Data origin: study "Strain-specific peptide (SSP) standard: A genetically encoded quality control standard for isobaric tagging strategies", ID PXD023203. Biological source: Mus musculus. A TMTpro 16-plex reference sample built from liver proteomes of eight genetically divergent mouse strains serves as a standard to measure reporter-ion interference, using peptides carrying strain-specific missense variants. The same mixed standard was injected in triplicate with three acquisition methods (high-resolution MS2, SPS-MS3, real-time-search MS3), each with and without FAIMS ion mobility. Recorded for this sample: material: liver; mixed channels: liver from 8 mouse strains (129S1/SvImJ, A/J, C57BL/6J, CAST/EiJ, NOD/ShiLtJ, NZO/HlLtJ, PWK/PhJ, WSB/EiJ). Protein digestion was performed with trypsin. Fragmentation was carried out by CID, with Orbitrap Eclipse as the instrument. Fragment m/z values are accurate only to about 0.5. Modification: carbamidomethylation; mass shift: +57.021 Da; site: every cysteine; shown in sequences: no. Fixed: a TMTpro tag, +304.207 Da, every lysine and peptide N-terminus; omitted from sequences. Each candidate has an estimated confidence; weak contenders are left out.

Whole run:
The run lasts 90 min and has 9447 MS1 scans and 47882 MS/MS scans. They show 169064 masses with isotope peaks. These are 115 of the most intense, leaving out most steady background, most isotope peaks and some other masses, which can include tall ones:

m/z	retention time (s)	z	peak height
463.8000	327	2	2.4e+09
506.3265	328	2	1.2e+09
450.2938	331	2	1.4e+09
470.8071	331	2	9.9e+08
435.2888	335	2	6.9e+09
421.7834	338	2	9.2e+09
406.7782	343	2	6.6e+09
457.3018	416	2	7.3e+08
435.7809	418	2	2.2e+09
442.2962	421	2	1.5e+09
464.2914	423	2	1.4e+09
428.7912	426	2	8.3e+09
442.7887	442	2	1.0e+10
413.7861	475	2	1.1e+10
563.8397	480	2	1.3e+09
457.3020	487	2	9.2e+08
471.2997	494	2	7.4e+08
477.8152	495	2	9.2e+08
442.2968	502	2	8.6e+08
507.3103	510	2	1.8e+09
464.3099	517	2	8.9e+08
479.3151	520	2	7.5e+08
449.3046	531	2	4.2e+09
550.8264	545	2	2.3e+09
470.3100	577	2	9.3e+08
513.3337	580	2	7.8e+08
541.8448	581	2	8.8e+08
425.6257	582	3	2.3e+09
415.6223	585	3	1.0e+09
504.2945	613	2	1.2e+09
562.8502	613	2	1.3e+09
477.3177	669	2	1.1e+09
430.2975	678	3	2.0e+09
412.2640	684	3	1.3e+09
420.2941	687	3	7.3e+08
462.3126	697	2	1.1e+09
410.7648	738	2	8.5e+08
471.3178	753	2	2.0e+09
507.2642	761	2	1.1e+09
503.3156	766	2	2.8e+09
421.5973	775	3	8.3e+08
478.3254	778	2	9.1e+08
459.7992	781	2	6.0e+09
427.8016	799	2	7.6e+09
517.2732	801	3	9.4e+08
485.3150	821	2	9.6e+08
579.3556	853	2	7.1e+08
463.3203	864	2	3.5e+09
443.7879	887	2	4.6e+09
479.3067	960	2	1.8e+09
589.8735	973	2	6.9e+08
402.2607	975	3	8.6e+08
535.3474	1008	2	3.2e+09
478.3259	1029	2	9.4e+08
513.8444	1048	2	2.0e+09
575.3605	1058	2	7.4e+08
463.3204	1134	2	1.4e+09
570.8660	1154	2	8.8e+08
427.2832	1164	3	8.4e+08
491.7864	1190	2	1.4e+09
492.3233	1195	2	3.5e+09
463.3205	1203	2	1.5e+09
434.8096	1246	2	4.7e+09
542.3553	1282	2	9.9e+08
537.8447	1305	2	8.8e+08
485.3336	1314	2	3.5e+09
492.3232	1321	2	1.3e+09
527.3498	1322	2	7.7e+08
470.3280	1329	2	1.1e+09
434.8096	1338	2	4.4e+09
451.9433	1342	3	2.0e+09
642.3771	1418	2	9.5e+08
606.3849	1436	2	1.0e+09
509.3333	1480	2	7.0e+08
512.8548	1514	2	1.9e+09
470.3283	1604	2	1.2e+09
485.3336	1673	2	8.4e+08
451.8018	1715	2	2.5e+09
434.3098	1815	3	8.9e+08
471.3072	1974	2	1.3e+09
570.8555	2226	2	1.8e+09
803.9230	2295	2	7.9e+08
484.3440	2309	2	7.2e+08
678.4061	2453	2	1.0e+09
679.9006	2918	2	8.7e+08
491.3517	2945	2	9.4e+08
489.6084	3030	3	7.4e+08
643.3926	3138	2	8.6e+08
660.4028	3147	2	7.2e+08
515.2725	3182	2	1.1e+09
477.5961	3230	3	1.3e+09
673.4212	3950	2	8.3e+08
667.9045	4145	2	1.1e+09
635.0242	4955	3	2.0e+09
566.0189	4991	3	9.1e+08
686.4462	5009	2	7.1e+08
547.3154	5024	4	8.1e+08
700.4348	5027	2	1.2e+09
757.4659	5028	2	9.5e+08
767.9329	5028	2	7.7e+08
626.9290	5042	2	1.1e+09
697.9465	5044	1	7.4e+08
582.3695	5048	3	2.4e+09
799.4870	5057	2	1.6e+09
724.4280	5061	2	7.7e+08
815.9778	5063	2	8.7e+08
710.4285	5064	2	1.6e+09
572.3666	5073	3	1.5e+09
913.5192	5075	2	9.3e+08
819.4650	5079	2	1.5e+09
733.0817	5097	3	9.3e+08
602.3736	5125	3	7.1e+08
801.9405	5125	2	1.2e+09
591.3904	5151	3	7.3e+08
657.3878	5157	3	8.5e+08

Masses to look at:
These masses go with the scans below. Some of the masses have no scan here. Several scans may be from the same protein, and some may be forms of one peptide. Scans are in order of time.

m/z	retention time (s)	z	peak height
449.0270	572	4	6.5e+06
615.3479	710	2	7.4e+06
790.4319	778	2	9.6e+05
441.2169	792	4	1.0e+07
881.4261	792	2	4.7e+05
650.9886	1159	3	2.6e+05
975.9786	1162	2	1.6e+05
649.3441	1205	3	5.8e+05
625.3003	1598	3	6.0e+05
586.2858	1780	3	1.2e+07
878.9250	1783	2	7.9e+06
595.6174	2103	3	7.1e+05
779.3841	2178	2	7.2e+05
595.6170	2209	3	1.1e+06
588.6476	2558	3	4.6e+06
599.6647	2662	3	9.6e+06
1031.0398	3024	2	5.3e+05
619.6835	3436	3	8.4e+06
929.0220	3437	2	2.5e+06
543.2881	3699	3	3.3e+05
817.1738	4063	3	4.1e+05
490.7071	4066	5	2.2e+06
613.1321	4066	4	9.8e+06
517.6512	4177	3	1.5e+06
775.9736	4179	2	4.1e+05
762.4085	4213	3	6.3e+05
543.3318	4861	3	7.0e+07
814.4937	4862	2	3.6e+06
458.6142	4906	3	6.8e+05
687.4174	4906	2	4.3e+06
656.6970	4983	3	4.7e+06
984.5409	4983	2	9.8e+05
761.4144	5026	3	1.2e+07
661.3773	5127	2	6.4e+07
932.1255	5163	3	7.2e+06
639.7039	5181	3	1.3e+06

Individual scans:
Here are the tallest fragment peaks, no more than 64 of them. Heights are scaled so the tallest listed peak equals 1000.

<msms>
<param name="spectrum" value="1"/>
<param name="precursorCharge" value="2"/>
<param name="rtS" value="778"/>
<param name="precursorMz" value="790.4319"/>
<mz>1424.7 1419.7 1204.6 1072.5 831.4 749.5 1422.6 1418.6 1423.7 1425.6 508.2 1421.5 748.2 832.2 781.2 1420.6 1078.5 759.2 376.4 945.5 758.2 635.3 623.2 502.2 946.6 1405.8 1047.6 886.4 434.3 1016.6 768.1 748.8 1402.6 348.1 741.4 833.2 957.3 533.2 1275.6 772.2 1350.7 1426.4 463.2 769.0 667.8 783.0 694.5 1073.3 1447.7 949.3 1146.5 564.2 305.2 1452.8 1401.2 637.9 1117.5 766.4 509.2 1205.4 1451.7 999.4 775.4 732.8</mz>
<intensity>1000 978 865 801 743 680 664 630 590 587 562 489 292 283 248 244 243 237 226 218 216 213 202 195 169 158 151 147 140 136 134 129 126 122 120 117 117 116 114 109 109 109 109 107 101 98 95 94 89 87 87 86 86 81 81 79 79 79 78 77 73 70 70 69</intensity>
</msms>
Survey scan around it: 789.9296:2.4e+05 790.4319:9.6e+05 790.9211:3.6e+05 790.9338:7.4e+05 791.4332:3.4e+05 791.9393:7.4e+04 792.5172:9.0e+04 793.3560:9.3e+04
Candidate sequences:
1) EVTDHADGK, probability 0.99
Source protein: Glycogen [starch] synthase, liver (Gys2, Q8VCB3)
Marked peaks: 508.2 is y2, 623.2 is y3, 694.5 is y4, 831.4 is y5, 1047.6 is y7, 1146.5 is y8, 434.3 is b1, 533.2 is b2, 749.5 is b4, 886.4 is b5, 957.3 is b6, 1072.5 is b7, 781.2 is prec-H2O^2, 509.2 is y2 iso1, 832.2 is y5 iso1, 1073.3 is b7 iso1

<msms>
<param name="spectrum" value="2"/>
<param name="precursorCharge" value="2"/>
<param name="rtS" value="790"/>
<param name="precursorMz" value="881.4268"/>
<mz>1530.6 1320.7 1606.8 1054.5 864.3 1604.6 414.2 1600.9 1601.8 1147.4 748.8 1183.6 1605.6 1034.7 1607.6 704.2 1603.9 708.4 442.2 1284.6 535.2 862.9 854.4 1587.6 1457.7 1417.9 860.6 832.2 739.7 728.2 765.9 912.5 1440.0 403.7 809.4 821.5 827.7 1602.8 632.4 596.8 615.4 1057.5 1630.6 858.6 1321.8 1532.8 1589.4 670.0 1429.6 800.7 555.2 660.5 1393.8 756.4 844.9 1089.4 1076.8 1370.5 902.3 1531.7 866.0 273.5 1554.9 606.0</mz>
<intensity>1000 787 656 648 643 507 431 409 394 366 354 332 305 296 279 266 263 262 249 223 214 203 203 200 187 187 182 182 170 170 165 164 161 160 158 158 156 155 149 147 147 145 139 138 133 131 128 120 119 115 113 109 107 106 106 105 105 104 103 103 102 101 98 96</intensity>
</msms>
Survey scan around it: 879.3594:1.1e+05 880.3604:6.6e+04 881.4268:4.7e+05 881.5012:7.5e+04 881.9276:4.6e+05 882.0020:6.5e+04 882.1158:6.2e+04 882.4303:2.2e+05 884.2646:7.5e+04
Candidate sequences:
1) HHEYYLHMDGR, probability 0.99
Source protein: ATP-binding cassette sub-family D member 3 (Abcd3, P55096)
Marked peaks: 615.4 is y5, 728.2 is y6, 1054.5 is y8, 1183.6 is y9, 1320.7 is y10, 442.2 is b1, 708.4 is b3, 1034.7 is b5, 1147.4 is b6, 1284.6 is b7, 1530.6 is b9, 765.9 is b9^2, 1587.6 is b10, 414.2 is a1, 1321.8 is y10 iso1, 1531.7 is b9 iso1

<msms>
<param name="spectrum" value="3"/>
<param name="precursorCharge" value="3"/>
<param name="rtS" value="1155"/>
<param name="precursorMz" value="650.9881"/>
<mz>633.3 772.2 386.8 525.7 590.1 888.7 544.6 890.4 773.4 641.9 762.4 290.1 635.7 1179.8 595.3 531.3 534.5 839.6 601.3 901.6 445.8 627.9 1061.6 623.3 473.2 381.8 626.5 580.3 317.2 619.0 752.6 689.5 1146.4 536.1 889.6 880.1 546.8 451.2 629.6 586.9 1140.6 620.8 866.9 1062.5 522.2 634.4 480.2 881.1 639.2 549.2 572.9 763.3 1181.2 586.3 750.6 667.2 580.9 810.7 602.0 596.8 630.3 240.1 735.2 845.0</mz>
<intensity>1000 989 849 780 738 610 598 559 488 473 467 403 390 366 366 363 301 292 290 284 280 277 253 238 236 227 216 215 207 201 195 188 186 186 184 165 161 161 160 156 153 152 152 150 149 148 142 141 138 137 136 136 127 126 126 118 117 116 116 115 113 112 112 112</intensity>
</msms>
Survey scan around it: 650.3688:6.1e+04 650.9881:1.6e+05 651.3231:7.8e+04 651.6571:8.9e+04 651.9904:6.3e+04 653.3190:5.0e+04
Candidate sequences:
1) TQVEQCEPTNDAVR, probability 0.99
Source protein: Glycogen [starch] synthase, liver (Gys2, Q8VCB3)
Marked peaks: 772.2 is y7, 386.8 is y7^2, 901.6 is y8, 451.2 is y8^2, 1061.6 is y9, 531.3 is y9^2, 595.3 is y10^2, 534.5 is b2, 633.3 is b3, 762.4 is b4, 890.4 is b5, 1179.8 is b7, 590.1 is b7^2, 639.2 is b8^2, 689.5 is b9^2, 839.6 is b12^2, 888.7 is b13^2, 880.1 is b13-H2O^2, 634.4 is b3 iso1, 763.3 is b4 iso1, 1062.5 is y9 iso1

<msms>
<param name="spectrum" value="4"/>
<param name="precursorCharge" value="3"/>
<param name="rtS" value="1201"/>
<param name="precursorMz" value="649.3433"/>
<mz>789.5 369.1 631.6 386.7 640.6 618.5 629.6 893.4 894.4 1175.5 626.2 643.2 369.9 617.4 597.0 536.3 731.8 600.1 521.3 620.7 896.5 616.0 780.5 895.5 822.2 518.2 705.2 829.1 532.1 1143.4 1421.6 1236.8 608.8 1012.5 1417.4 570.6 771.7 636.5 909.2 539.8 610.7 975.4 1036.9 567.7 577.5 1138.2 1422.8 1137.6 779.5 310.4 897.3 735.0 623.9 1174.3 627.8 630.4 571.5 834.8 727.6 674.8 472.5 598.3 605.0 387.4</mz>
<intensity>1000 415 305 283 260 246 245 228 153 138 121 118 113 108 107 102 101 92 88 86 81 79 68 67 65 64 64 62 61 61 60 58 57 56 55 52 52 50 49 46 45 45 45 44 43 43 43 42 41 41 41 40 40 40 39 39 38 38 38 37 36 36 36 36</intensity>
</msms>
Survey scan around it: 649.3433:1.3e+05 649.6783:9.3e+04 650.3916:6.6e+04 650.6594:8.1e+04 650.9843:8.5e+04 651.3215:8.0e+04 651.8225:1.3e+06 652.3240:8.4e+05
Candidate sequences:
1) VRPDYTAQNLDHGR, probability 0.90
Source protein: Small ribosomal subunit protein mS34 (Mrps34, Q9JIK9)
Marked peaks: 369.1 is y3, 597.0 is y5, 618.5 is b8^2, 731.8 is b10^2, 789.5 is b11^2, 893.4 is y8-NH3, 369.9 is y3 iso1, 894.4 is y8-NH3 iso1

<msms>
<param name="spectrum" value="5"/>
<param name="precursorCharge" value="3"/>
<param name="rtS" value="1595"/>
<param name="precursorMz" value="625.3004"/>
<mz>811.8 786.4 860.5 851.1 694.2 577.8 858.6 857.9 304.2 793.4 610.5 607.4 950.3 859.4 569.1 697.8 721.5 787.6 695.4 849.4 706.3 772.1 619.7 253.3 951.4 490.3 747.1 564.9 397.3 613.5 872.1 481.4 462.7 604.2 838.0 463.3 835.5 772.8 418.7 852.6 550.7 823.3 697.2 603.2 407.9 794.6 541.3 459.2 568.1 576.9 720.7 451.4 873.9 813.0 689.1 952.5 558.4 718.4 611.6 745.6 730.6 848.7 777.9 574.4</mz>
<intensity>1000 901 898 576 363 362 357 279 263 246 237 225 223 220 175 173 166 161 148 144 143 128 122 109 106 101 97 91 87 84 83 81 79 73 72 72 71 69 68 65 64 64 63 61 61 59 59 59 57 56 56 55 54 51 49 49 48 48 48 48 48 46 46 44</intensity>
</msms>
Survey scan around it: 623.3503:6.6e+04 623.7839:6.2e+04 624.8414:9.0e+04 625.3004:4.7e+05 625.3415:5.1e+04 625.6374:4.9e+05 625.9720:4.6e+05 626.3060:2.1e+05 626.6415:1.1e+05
Candidate sequences:
1) GQSEEDMVGRPMPH, probability 0.99
Source protein: Xanthine dehydrogenase/oxidase (Xdh, Q00519)
Marked peaks: 253.3 is y2, 481.4 is y4, 694.2 is y6, 793.4 is y7, 397.3 is y7^2, 462.7 is y8^2, 490.3 is b2, 706.3 is b4, 835.5 is b5, 950.3 is b6, 541.3 is b7^2, 697.8 is b10^2, 811.8 is b12^2, 610.5 is b9-H2O^2, 851.1 is b13-H2O^2, 695.4 is y6 iso1, 794.6 is y7 iso1, 951.4 is b6 iso1

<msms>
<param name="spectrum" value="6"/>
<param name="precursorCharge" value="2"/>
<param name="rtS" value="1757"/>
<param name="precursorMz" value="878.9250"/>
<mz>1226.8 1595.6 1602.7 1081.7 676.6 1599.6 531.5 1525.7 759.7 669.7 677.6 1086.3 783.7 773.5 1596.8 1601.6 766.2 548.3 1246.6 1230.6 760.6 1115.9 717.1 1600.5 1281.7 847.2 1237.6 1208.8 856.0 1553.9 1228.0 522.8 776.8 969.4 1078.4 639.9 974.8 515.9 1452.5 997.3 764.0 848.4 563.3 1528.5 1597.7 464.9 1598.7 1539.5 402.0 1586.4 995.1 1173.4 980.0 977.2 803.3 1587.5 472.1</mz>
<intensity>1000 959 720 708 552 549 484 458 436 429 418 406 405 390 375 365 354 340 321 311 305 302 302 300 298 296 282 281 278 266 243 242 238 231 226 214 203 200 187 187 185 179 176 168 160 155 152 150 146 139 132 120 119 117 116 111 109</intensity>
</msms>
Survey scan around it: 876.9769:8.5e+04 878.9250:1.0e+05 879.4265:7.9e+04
Candidate sequences:
1) GNAESSFNDENLR, probability 0.90
Source protein: Cytochrome P450 2D10 (Cyp2d10, P24456)
Marked peaks: 531.5 is y4, 760.6 is y6, 1081.7 is y9, 1281.7 is y11, 676.6 is b4, 1226.8 is b9, 1208.8 is b9-H2O

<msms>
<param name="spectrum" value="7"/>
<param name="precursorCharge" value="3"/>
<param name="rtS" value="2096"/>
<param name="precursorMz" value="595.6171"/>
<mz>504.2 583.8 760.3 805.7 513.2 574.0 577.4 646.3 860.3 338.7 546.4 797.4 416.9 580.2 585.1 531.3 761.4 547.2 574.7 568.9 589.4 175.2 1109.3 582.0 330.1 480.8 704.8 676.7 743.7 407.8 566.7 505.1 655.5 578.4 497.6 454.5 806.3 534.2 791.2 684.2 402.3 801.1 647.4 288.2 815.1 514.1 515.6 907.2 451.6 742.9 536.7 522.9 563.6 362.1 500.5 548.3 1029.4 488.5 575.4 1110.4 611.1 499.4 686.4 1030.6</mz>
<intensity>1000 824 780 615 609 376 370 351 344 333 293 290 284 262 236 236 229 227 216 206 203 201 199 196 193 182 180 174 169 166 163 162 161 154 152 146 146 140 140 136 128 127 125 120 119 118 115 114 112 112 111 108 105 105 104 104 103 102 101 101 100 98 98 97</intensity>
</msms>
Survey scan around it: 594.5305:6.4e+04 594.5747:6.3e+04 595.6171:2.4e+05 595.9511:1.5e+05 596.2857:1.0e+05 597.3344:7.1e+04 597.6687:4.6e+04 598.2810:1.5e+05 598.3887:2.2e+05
Compared with scan 6, this peptide measures about 27.99 Da heavier. Recurring here: that scan's y4 and y6. Moved by the same mass: scan 6's y9 to 1109.3.
Candidate sequences:
1) GNAES(+27.99)SFNDENLR, probability 0.80
2) GNAESS(+27.99)FNDENLR, probability 0.10
The doubt is over which residue is modified.
Source protein: Cytochrome P450 2D10 (Cyp2d10, P24456)
Marked peaks for the first candidate: 175.2 is y1, 288.2 is y2, 402.3 is y3, 531.3 is y4, 646.3 is y5, 760.3 is y6, 907.2 is y7, 454.5 is y7^2, 497.6 is y8^2, 1109.3 is y9, 655.5 is y11^2, 362.1 is b1, 338.7 is b4^2, 791.2 is b5, 513.2 is b7^2, 805.7 is b12^2, 860.3 is b6-H2O, 504.2 is b7-H2O^2, 647.4 is y5 iso1, 761.4 is y6 iso1, 1110.4 is y9 iso1

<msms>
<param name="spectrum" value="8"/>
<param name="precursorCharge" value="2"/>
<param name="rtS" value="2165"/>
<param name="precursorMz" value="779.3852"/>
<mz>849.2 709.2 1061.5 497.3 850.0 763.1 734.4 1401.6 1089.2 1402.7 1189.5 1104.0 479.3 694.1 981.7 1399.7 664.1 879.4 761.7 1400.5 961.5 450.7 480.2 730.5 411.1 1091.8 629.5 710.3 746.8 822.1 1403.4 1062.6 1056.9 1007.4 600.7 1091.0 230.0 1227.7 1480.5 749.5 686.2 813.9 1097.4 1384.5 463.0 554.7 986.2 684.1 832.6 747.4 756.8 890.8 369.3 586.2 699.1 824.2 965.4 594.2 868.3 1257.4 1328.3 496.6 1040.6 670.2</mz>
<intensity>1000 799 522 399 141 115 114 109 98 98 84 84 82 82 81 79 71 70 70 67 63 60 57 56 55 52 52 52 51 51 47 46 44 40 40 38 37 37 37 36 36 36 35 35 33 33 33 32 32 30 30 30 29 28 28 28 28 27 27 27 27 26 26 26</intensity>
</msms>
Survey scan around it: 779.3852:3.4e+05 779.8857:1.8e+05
Candidate sequences:
1) NT(+27.99)WDPDQPPR, probability 0.30
2) something else, probability 0.70
Source protein: Cytochrome P450 2D10 (Cyp2d10, P24456), if the peptide is right
Marked peaks: 369.3 is y3, 497.3 is y4, 709.2 is y6, 734.4 is b3, 849.2 is b4, 1061.5 is b6, 1189.5 is b7, 479.3 is y4-H2O, 594.2 is y5-H2O, 710.3 is y6 iso1, 1062.6 is b6 iso1

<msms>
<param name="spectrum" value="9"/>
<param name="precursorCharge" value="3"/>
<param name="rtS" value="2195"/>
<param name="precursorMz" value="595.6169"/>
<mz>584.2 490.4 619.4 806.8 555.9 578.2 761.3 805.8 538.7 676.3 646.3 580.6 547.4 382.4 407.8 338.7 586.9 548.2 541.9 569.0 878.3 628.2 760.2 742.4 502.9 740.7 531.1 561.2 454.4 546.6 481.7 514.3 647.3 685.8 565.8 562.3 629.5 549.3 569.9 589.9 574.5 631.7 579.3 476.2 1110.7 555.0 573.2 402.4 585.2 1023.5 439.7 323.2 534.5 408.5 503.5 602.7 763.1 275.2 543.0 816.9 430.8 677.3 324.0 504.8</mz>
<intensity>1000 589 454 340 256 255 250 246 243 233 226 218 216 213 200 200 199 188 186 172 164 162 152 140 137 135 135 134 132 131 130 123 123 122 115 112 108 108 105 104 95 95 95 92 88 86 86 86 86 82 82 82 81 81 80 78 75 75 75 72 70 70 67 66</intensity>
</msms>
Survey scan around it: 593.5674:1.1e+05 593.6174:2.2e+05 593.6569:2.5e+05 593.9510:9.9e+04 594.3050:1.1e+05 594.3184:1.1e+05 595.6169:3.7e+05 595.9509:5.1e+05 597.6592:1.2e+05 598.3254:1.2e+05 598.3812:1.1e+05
Against scan 6, the neutral mass is about 27.99 Da heavier. Recurring here: scan 6's b4, y4 and y6.
Candidate sequences:
1) GNAESS(+27.99)FNDENLR, probability 0.80
2) GNAES(+27.99)SFNDENLR, probability 0.10
The doubt is over which residue is modified.
Source protein: Cytochrome P450 2D10 (Cyp2d10, P24456)
Marked peaks for the first candidate: 402.4 is y3, 531.1 is y4, 646.3 is y5, 760.2 is y6, 454.4 is y7^2, 476.2 is b2, 547.4 is b3, 676.3 is b4, 763.1 is b5, 878.3 is b6, 439.7 is b6^2, 805.8 is b12^2, 430.8 is b6-H2O^2, 628.2 is y5-H2O or b9^2, 647.3 is y5 iso1, 677.3 is b4 iso1

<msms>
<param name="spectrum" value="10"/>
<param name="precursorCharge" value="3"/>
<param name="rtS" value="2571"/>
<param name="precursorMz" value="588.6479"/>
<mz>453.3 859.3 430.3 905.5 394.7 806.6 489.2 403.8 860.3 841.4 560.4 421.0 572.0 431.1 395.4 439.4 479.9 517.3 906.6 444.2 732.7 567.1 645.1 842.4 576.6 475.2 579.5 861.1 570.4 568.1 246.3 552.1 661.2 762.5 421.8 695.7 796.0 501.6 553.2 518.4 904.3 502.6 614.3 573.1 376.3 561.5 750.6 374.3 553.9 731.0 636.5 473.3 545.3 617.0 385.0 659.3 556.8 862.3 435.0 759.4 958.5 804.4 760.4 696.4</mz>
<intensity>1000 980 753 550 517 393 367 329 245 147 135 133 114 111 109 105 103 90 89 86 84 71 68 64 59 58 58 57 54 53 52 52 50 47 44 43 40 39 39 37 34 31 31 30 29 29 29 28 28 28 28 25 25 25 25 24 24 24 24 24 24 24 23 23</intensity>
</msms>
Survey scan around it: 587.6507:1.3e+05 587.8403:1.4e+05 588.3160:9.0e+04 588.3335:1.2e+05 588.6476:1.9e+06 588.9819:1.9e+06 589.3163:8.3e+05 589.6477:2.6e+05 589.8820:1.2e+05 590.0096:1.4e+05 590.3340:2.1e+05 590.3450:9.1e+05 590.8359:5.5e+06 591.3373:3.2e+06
Candidate sequences:
1) PLGSM(+15.99)VPTGETQAR, probability 0.85
2) P(+15.99)LGSMVPTGETQAR, probability 0.15
The doubt is over which residue is modified.
Source protein: Flavin-containing monooxygenase 1 (Fmo1, P50285)
Marked peaks for the first candidate: 475.2 is y4, 661.2 is y6, 762.5 is y7, 859.3 is y8, 430.3 is y8^2, 958.5 is y9, 479.9 is y9^2, 659.3 is b4, 806.6 is b5, 403.8 is b5^2, 905.5 is b6, 453.3 is b6^2, 841.4 is y8-H2O, 572.0 is b9-H2O^2, 842.4 is y8-H2O iso1, 860.3 is y8 iso1, 906.6 is b6 iso1

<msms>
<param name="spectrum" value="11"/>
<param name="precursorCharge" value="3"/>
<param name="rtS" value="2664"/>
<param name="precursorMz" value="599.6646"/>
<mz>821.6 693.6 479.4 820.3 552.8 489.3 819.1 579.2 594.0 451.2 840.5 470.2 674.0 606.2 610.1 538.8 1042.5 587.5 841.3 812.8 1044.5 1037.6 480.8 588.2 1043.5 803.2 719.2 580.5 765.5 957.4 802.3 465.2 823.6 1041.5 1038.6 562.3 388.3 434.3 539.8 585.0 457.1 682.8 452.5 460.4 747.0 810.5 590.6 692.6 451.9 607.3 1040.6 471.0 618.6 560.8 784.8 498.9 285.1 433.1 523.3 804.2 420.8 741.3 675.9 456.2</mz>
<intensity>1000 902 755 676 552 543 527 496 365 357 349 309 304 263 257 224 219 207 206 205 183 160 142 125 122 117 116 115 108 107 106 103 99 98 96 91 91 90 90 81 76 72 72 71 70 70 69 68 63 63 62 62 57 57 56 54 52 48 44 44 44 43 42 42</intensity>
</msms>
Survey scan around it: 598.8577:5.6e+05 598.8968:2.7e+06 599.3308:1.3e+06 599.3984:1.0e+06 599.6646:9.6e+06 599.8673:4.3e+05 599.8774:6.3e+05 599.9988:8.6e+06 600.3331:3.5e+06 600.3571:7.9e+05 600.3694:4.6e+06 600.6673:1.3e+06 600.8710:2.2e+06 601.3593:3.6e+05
Candidate sequences:
1) EGDLTHFNQK, probability 0.99
Source protein: Xanthine dehydrogenase/oxidase (Xdh, Q00519)
Marked peaks: 451.2 is y1, 579.2 is y2, 840.5 is y4, 420.8 is y4^2, 489.3 is y5^2, 606.2 is b3, 719.2 is b4, 820.3 is b5, 957.4 is b6, 479.4 is b6^2, 552.8 is b7^2, 610.1 is b8^2, 674.0 is b9^2, 562.3 is y2-NH3, 587.5 is y7-H2O^2, 588.2 is b3-H2O, 802.3 is b5-H2O, 470.2 is b6-H2O^2, 434.3 is b1 or y1-NH3, 607.3 is b3 iso1, 841.3 is y4 iso1

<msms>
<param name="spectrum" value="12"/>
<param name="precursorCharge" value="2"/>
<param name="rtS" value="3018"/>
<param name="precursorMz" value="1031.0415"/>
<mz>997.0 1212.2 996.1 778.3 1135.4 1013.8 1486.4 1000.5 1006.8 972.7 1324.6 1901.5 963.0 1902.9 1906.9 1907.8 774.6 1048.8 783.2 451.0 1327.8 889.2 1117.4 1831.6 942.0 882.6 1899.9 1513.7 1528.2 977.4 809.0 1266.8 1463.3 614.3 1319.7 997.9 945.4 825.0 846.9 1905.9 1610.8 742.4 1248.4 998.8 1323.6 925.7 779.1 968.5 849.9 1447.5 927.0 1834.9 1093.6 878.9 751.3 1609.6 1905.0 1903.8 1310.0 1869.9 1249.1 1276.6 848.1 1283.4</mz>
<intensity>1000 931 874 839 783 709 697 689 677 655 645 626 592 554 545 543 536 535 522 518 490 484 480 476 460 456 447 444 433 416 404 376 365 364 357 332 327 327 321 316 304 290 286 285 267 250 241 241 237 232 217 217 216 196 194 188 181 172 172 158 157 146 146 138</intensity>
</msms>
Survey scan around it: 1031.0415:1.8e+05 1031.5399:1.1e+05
Candidate sequences:
1) NEGENEASLAQYK, probability 0.99
Source protein: Small ribosomal subunit protein mS35 (Mrps35, Q8BJZ4)
Marked peaks: 614.3 is y2, 742.4 is y3, 927.0 is y5, 1013.8 is y6, 1327.8 is y9, 1513.7 is y11, 977.4 is b6, 1319.7 is b10, 1610.8 is b12

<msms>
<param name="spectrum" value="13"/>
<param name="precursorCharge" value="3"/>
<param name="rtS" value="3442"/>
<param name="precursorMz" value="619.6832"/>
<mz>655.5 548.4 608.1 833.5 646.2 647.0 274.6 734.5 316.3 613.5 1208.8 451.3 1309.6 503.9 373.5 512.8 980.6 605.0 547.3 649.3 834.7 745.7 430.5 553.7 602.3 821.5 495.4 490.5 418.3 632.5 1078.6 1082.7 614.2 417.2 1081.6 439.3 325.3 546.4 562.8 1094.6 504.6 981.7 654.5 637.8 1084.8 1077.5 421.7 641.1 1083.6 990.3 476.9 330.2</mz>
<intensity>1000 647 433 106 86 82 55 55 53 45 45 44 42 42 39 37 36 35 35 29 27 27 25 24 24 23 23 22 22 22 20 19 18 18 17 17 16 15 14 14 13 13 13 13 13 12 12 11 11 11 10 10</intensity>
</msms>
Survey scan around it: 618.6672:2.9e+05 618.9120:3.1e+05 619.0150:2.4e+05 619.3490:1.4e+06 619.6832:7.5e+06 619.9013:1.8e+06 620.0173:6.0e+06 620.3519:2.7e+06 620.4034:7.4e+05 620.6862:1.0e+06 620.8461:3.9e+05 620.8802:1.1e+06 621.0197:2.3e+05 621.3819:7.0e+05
Candidate sequences:
1) ENSVVFNNTPK, probability 0.99
Source protein: Flavin-containing monooxygenase 1 (Fmo1, P50285)
Marked peaks: 451.3 is y1, 649.3 is y3, 512.8 is y6^2, 734.5 is b4, 833.5 is b5, 980.6 is b6, 1094.6 is b7, 1208.8 is b8, 605.0 is b8^2, 632.5 is y3-NH3, 430.5 is y5-H2O^2, 503.9 is y6-H2O^2, 548.4 is y2 or b2, 646.2 is b9-H2O^2 or y9-H2O^2, 655.5 is y9^2 or b9^2, 981.7 is b6 iso1

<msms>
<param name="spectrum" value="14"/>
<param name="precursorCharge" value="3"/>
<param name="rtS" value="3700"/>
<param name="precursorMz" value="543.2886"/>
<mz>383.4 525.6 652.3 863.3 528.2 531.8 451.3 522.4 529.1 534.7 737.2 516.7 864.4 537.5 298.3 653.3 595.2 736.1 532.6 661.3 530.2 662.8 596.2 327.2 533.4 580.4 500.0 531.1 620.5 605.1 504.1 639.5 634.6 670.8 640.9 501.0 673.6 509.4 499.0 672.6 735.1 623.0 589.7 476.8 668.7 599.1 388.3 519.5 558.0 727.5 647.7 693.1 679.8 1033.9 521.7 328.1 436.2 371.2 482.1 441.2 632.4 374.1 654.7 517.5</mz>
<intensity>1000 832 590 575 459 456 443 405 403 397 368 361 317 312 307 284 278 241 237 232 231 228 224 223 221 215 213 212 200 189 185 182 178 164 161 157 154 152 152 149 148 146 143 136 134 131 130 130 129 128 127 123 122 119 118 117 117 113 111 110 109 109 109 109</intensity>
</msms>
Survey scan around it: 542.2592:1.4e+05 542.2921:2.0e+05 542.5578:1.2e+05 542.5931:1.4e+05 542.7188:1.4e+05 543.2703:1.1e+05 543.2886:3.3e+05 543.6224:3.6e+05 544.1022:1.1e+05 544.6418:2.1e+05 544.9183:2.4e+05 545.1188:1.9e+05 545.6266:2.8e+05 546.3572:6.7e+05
Candidate sequences:
1) T(+27.99)LNSDLGPHWR, probability 0.45
2) TLNS(+27.99)DLGPHWR, probability 0.35
3) something else, probability 0.20
The doubt is over which residue is modified.
Source protein: Atypical kinase COQ8A, mitochondrial (Coq8a, Q60936), if the peptide is right
Marked peaks for the first candidate: 595.2 is y4, 298.3 is y4^2, 652.3 is y5, 383.4 is y6^2, 661.3 is b3, 863.3 is b5, 634.6 is b9^2, 727.5 is b10^2, 537.5 is prec-H2O^3, 653.3 is y5 iso1, 864.4 is b5 iso1

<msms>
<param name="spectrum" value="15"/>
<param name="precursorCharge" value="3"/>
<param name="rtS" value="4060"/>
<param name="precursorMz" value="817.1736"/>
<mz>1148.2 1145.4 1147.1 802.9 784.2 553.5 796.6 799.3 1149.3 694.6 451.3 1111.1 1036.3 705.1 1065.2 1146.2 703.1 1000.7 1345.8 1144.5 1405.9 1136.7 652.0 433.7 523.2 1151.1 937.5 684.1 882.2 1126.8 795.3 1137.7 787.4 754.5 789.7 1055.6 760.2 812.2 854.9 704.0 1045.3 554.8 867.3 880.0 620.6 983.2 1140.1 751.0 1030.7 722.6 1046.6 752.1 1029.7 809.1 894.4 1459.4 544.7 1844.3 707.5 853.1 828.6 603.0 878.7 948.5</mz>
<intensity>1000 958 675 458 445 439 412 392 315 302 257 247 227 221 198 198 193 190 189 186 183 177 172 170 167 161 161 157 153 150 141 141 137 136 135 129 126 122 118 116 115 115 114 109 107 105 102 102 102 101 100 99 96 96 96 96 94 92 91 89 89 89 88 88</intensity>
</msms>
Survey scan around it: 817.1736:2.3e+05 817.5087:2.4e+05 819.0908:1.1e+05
Candidate sequences:
1) RKPDVVTPNGLNVK, probability 0.98
Source protein: Glycogen [starch] synthase, liver (Gys2, Q8VCB3)
Marked peaks: 451.3 is y1, 948.5 is y6, 523.2 is y7^2, 553.5 is b4^2, 603.0 is b5^2, 703.1 is b7^2, 799.3 is b9-H2O^2

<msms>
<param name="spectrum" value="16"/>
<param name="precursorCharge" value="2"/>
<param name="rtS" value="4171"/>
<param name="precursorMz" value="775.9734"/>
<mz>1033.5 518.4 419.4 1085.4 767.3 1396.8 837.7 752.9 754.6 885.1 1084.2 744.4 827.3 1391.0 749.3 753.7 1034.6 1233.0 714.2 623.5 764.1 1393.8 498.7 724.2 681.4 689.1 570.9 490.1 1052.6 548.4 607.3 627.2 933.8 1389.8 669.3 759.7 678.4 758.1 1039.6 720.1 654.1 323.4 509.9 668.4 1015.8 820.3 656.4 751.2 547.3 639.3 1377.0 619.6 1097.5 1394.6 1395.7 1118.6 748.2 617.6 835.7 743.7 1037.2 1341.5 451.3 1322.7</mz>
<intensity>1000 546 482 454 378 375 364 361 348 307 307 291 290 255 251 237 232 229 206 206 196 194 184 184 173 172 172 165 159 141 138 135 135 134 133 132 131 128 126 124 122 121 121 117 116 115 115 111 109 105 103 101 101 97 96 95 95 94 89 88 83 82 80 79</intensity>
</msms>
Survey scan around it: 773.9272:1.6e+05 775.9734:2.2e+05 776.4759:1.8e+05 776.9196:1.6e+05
Candidate sequences:
1) NVPVITGS(+27.99)K, probability 0.85
2) something else, probability 0.15
Source protein: Prohibitin 1 (Phb1, P67778)
Marked peaks: 451.3 is y1, 623.5 is y3, 724.2 is y4, 837.7 is y5, 1033.5 is y7, 518.4 is b2, 714.2 is b4, 827.3 is b5, 490.1 is a2, 419.4 is b1 or y5^2, 767.3 is prec-H2O^2, 1034.6 is y7 iso1

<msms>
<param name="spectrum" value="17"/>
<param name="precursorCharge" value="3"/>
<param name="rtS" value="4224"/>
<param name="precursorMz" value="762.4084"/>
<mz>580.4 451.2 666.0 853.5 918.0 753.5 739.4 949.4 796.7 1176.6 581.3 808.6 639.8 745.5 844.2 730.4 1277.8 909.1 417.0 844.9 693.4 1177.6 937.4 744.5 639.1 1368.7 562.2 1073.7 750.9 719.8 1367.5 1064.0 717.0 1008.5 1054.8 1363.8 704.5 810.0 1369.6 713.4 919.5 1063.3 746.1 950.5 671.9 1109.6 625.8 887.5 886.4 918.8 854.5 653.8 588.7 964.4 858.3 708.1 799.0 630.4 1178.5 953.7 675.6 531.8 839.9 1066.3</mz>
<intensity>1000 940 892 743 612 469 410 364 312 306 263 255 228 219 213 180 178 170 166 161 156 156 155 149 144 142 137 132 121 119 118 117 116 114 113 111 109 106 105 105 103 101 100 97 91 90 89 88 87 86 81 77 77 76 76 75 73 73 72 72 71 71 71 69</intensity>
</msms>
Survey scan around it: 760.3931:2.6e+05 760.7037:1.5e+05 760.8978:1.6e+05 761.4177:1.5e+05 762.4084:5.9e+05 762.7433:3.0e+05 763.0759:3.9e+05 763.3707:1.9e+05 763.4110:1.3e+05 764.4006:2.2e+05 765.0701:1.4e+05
Candidate sequences:
1) QDQSSVGGLTAEDIEK, probability 0.99
Source protein: Atypical kinase COQ8A, mitochondrial (Coq8a, Q60936)
Marked peaks: 451.2 is y1, 580.4 is y2, 693.4 is y3, 808.6 is y4, 937.4 is y5, 1008.5 is y6, 1109.6 is y7, 949.4 is b6, 1063.3 is b8, 1176.6 is b9, 588.7 is b9^2, 1277.8 is b10, 739.4 is b12^2, 796.7 is b13^2, 853.5 is b14^2, 918.0 is b15^2, 562.2 is y2-H2O, 919.5 is y5-H2O, 630.4 is b10-H2O^2, 666.0 is b11-H2O^2, 730.4 is b12-H2O^2, 909.1 is b15-H2O^2, 581.3 is y2 iso1, 950.5 is b6 iso1, 1177.6 is b9 iso1

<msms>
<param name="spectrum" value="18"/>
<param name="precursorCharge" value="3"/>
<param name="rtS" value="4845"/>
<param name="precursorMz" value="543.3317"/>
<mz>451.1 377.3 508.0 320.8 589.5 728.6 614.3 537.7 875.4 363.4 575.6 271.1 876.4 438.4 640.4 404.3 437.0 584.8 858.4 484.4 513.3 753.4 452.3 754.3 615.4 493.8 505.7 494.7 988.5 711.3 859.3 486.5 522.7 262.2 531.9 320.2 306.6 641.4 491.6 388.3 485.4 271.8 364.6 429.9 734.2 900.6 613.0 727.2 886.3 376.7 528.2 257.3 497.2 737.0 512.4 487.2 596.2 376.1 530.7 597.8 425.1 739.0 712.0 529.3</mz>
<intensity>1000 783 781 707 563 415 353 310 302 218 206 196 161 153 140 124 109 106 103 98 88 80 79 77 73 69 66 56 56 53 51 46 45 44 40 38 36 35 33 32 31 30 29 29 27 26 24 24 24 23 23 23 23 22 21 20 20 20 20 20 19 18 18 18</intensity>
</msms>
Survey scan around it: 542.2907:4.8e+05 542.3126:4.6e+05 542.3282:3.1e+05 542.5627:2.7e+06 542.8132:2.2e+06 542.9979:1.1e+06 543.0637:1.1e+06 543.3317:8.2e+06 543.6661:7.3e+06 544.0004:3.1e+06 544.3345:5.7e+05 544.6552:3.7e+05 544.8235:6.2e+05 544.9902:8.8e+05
Candidate sequences:
1) VHVIFNYK, probability 0.99
Source protein: Calreticulin (Calr, P14211)
Marked peaks: 614.3 is y2, 728.6 is y3, 875.4 is y4, 438.4 is y4^2, 988.5 is y5, 613.0 is y7^2, 404.3 is b1, 271.1 is b2^2, 640.4 is b3, 320.8 is b3^2, 753.4 is b4, 377.3 is b4^2, 900.6 is b5, 508.0 is b6^2, 589.5 is b7^2, 858.4 is y4-NH3, 513.3 is a2, 451.1 is y1 or b5^2, 537.7 is prec-H2O^3, 615.4 is y2 iso1, 641.4 is b3 iso1, 859.3 is y4-NH3 iso1, 876.4 is y4 iso1

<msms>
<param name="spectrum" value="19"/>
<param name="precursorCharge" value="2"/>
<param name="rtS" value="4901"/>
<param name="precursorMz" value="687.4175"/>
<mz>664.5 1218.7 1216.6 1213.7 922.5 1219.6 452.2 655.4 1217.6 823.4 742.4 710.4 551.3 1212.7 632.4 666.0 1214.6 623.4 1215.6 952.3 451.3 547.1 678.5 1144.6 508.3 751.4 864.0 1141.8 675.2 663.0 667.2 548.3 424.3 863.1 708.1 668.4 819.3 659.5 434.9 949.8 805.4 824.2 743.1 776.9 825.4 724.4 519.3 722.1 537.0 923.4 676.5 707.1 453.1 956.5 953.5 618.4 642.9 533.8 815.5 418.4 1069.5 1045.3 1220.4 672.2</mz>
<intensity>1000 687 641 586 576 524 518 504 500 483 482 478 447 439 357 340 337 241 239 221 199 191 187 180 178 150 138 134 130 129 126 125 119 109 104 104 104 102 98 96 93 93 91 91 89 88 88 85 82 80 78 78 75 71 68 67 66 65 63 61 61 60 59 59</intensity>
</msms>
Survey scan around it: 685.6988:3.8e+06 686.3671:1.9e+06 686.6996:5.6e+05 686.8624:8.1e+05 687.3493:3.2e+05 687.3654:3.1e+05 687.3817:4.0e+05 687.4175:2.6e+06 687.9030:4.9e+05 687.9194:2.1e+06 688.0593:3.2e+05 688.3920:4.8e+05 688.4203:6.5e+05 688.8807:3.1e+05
Candidate sequences:
1) FVLSS(+27.99)GK, probability 0.90
Source protein: Calreticulin (Calr, P14211)
Marked peaks: 451.3 is y1, 508.3 is y2, 623.4 is y3, 710.4 is y4, 823.4 is y5, 922.5 is y6, 452.2 is b1, 551.3 is b2, 664.5 is b3, 751.4 is b4, 424.3 is a1, 678.5 is prec-H2O^2, 453.1 is b1 iso1, 824.2 is y5 iso1

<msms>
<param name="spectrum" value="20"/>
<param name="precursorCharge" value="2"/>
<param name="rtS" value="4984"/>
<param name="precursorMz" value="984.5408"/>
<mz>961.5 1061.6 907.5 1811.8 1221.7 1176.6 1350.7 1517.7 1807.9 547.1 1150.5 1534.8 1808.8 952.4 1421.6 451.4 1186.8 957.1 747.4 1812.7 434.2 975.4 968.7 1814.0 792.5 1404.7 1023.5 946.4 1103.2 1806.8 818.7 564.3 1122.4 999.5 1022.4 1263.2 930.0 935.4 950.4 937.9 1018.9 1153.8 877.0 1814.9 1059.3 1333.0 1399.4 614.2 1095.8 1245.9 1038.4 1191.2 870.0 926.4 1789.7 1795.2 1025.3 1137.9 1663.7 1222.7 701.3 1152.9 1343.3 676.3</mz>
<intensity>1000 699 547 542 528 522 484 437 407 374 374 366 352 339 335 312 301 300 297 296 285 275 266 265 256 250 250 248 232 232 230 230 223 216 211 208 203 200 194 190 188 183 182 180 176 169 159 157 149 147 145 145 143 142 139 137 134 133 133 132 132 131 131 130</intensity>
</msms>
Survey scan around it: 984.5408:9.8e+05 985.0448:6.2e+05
Candidate sequences:
1) ELAEAQDDS(+27.99)ILK, probability 0.85
2) something else, probability 0.15
Source protein: ATP synthase F(0) complex subunit e, mitochondrial (Atp5me, Q06185)
Marked peaks: 451.4 is y1, 564.3 is y2, 792.5 is y4, 907.5 is y5, 1022.4 is y6, 1150.5 is y7, 1221.7 is y8, 1350.7 is y9, 676.3 is y9^2, 1421.6 is y10, 1534.8 is y11, 434.2 is b1, 747.4 is b4, 946.4 is b6, 1061.6 is b7, 1176.6 is b8, 1404.7 is b10, 1517.7 is b11, 975.4 is prec-H2O^2, 1222.7 is y8 iso1

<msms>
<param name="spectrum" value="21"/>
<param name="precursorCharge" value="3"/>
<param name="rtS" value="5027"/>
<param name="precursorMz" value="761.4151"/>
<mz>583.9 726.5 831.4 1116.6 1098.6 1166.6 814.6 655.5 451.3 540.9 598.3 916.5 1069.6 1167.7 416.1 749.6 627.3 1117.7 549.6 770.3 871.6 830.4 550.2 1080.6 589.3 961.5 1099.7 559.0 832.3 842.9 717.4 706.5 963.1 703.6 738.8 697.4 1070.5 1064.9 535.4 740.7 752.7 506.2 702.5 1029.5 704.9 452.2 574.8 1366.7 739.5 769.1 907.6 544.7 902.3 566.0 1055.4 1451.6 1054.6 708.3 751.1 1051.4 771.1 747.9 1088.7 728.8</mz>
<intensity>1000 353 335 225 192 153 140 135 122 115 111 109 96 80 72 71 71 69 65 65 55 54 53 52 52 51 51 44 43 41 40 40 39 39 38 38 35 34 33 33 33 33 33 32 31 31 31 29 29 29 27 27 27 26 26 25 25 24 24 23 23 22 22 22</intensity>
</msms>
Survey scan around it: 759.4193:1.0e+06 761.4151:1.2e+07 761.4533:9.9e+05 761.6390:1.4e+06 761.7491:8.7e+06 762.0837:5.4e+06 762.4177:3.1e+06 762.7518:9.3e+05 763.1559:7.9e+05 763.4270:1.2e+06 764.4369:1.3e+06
Candidate sequences:
1) FHLEPTSPPTTDGFK, probability 0.99
Source protein: Glycogen [starch] synthase, liver (Gys2, Q8VCB3)
Marked peaks: 451.3 is y1, 598.3 is y2, 655.5 is y3, 871.6 is y5, 1069.6 is y7, 535.4 is y7^2, 1166.6 is y8, 583.9 is y8^2, 627.3 is y9^2, 726.5 is y11^2, 589.3 is b2, 702.5 is b3, 831.4 is b4, 1029.5 is b6, 1116.6 is b7, 559.0 is b7^2, 706.5 is b10^2, 814.6 is b12^2, 842.9 is b13^2, 1098.6 is b7-H2O, 832.3 is b4 iso1, 1070.5 is y7 iso1, 1099.7 is b7-H2O iso1, 1117.7 is b7 iso1, 1167.7 is y8 iso1

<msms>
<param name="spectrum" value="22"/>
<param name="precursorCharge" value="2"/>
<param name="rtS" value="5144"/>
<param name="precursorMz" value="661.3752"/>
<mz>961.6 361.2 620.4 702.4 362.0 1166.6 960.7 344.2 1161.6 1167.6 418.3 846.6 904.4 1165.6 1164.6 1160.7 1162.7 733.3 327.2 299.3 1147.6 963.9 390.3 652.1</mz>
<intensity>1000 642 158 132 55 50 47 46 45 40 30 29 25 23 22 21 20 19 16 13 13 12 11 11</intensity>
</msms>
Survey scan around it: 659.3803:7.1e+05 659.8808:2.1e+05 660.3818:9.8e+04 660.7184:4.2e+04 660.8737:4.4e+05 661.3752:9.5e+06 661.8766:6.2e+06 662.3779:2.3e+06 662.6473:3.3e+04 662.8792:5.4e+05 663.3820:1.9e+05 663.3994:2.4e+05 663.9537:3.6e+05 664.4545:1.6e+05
Candidate sequences:
1) LSDLLDWR, probability 0.99
Source protein: Glycogen [starch] synthase, liver (Gys2, Q8VCB3)
Marked peaks: 361.2 is y2, 702.4 is y5, 904.4 is y7, 418.3 is b1, 620.4 is b3, 846.6 is b5, 961.6 is b6, 1147.6 is b7, 344.2 is y2-NH3, 390.3 is a1, 362.0 is y2 iso1

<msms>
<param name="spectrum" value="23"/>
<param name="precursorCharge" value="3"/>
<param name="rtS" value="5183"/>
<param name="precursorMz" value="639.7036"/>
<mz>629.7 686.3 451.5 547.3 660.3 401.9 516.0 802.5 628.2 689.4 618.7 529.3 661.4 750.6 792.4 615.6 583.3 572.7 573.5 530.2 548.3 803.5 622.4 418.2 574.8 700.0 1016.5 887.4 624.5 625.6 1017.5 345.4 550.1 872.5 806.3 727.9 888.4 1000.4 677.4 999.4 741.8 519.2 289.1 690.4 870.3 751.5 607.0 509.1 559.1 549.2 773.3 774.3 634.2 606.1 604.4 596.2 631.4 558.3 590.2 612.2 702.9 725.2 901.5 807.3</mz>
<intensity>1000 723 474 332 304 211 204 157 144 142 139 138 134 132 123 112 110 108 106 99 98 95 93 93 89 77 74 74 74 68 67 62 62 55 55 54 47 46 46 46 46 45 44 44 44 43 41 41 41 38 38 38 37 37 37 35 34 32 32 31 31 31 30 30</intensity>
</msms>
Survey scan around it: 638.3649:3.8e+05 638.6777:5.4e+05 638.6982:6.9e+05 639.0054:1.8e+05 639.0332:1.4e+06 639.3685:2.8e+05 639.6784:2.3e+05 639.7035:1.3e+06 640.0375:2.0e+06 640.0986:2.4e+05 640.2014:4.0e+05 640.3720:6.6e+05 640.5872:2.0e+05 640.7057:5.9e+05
Candidate sequences:
1) SLLAIVENLLT(+27.99)ENR, probability 0.90
Source protein: Cytochrome P450 2D10 (Cyp2d10, P24456)
Marked peaks: 289.1 is y2, 418.2 is y3, 547.3 is y4, 660.3 is y5, 773.3 is y6, 887.4 is y7, 1016.5 is y8, 558.3 is y9^2, 689.4 is b4, 802.5 is b5, 401.9 is b5^2, 901.5 is b6, 451.5 is b6^2, 516.0 is b7^2, 572.7 is b8^2, 629.7 is b9^2, 686.3 is b10^2, 750.6 is b11^2, 529.3 is y4-H2O, 548.3 is y4 iso1, 661.4 is y5 iso1, 690.4 is b4 iso1, 803.5 is b5 iso1, 888.4 is y7 iso1

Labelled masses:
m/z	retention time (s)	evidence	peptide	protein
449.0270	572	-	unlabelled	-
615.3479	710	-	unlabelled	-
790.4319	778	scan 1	EVTDHADGK	Gys2
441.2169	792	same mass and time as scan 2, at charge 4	HHEYYLHMDGR	Abcd3
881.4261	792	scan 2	HHEYYLHMDGR	Abcd3
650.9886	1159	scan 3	TQVEQCEPTNDAVR	Gys2
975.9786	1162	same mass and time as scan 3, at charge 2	TQVEQCEPTNDAVR	Gys2
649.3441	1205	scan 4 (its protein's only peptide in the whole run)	VRPDYTAQNLDHGR	Mrps34 (rests on one peptide)
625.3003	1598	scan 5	GQSEEDMVGRPMPH	Xdh
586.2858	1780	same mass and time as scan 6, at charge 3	GNAESSFNDENLR	Cyp2d10
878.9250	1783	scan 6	GNAESSFNDENLR	Cyp2d10
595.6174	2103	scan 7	GNAES(+27.99)SFNDENLR (site uncertain)	Cyp2d10
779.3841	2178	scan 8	NT(+27.99)WDPDQPPR (only a guess)	Cyp2d10, if the peptide is right
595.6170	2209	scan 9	GNAESS(+27.99)FNDENLR (site uncertain)	Cyp2d10
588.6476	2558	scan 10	PLGSM(+15.99)VPTGETQAR (site uncertain)	Fmo1
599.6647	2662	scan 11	EGDLTHFNQK	Xdh
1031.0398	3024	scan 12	NEGENEASLAQYK	Mrps35
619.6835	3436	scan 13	ENSVVFNNTPK	Fmo1
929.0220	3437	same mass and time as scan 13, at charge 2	ENSVVFNNTPK	Fmo1
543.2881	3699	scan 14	T(+27.99)LNSDLGPHWR (only a guess)	Coq8a, if the peptide is right
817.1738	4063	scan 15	RKPDVVTPNGLNVK	Gys2
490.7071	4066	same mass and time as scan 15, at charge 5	RKPDVVTPNGLNVK	Gys2
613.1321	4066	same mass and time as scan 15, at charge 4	RKPDVVTPNGLNVK	Gys2
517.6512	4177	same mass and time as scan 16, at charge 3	NVPVITGS(+27.99)K	Phb1
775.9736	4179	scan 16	NVPVITGS(+27.99)K	Phb1
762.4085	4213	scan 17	QDQSSVGGLTAEDIEK	Coq8a
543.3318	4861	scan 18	VHVIFNYK	Calr
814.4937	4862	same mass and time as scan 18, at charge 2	VHVIFNYK	Calr
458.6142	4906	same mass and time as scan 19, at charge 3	FVLSS(+27.99)GK	Calr
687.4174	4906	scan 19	FVLSS(+27.99)GK	Calr
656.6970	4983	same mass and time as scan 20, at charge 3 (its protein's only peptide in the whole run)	ELAEAQDDS(+27.99)ILK	Atp5me (rests on one peptide)
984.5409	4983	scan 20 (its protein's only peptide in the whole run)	ELAEAQDDS(+27.99)ILK	Atp5me (rests on one peptide)
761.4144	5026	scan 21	FHLEPTSPPTTDGFK	Gys2
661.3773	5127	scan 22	LSDLLDWR	Gys2
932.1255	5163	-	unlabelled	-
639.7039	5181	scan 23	SLLAIVENLLT(+27.99)ENR	Cyp2d10

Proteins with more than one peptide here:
- Scans 1, 3, 15, 21 and 22: 5 peptides of Glycogen [starch] synthase, liver (Gys2, Q8VCB3). These scans cover residues 76-89, 165-173, 272-285, 592-599 and 621-635 of its 704 residues.
- Scans 5 and 11: 2 peptides of Xanthine dehydrogenase/oxidase (Xdh, Q00519). These scans cover residues 569-582 and 952-961 of its 1335 residues.
- Scans 6, 7, 9 and 23: 2 peptides of Cytochrome P450 2D10 (Cyp2d10, P24456). These scans cover residues 249-262 and 287-299 of its 504 residues. Scan 8 may belong here too.
- Scans 10 and 13: 2 peptides of Flavin-containing monooxygenase 1 (Fmo1, P50285). These scans cover residues 308-318 and 374-387 of its 532 residues.
- Scans 18 and 19: 2 peptides of Calreticulin (Calr, P14211). These scans cover residues 49-55 and 144-151 of its 416 residues.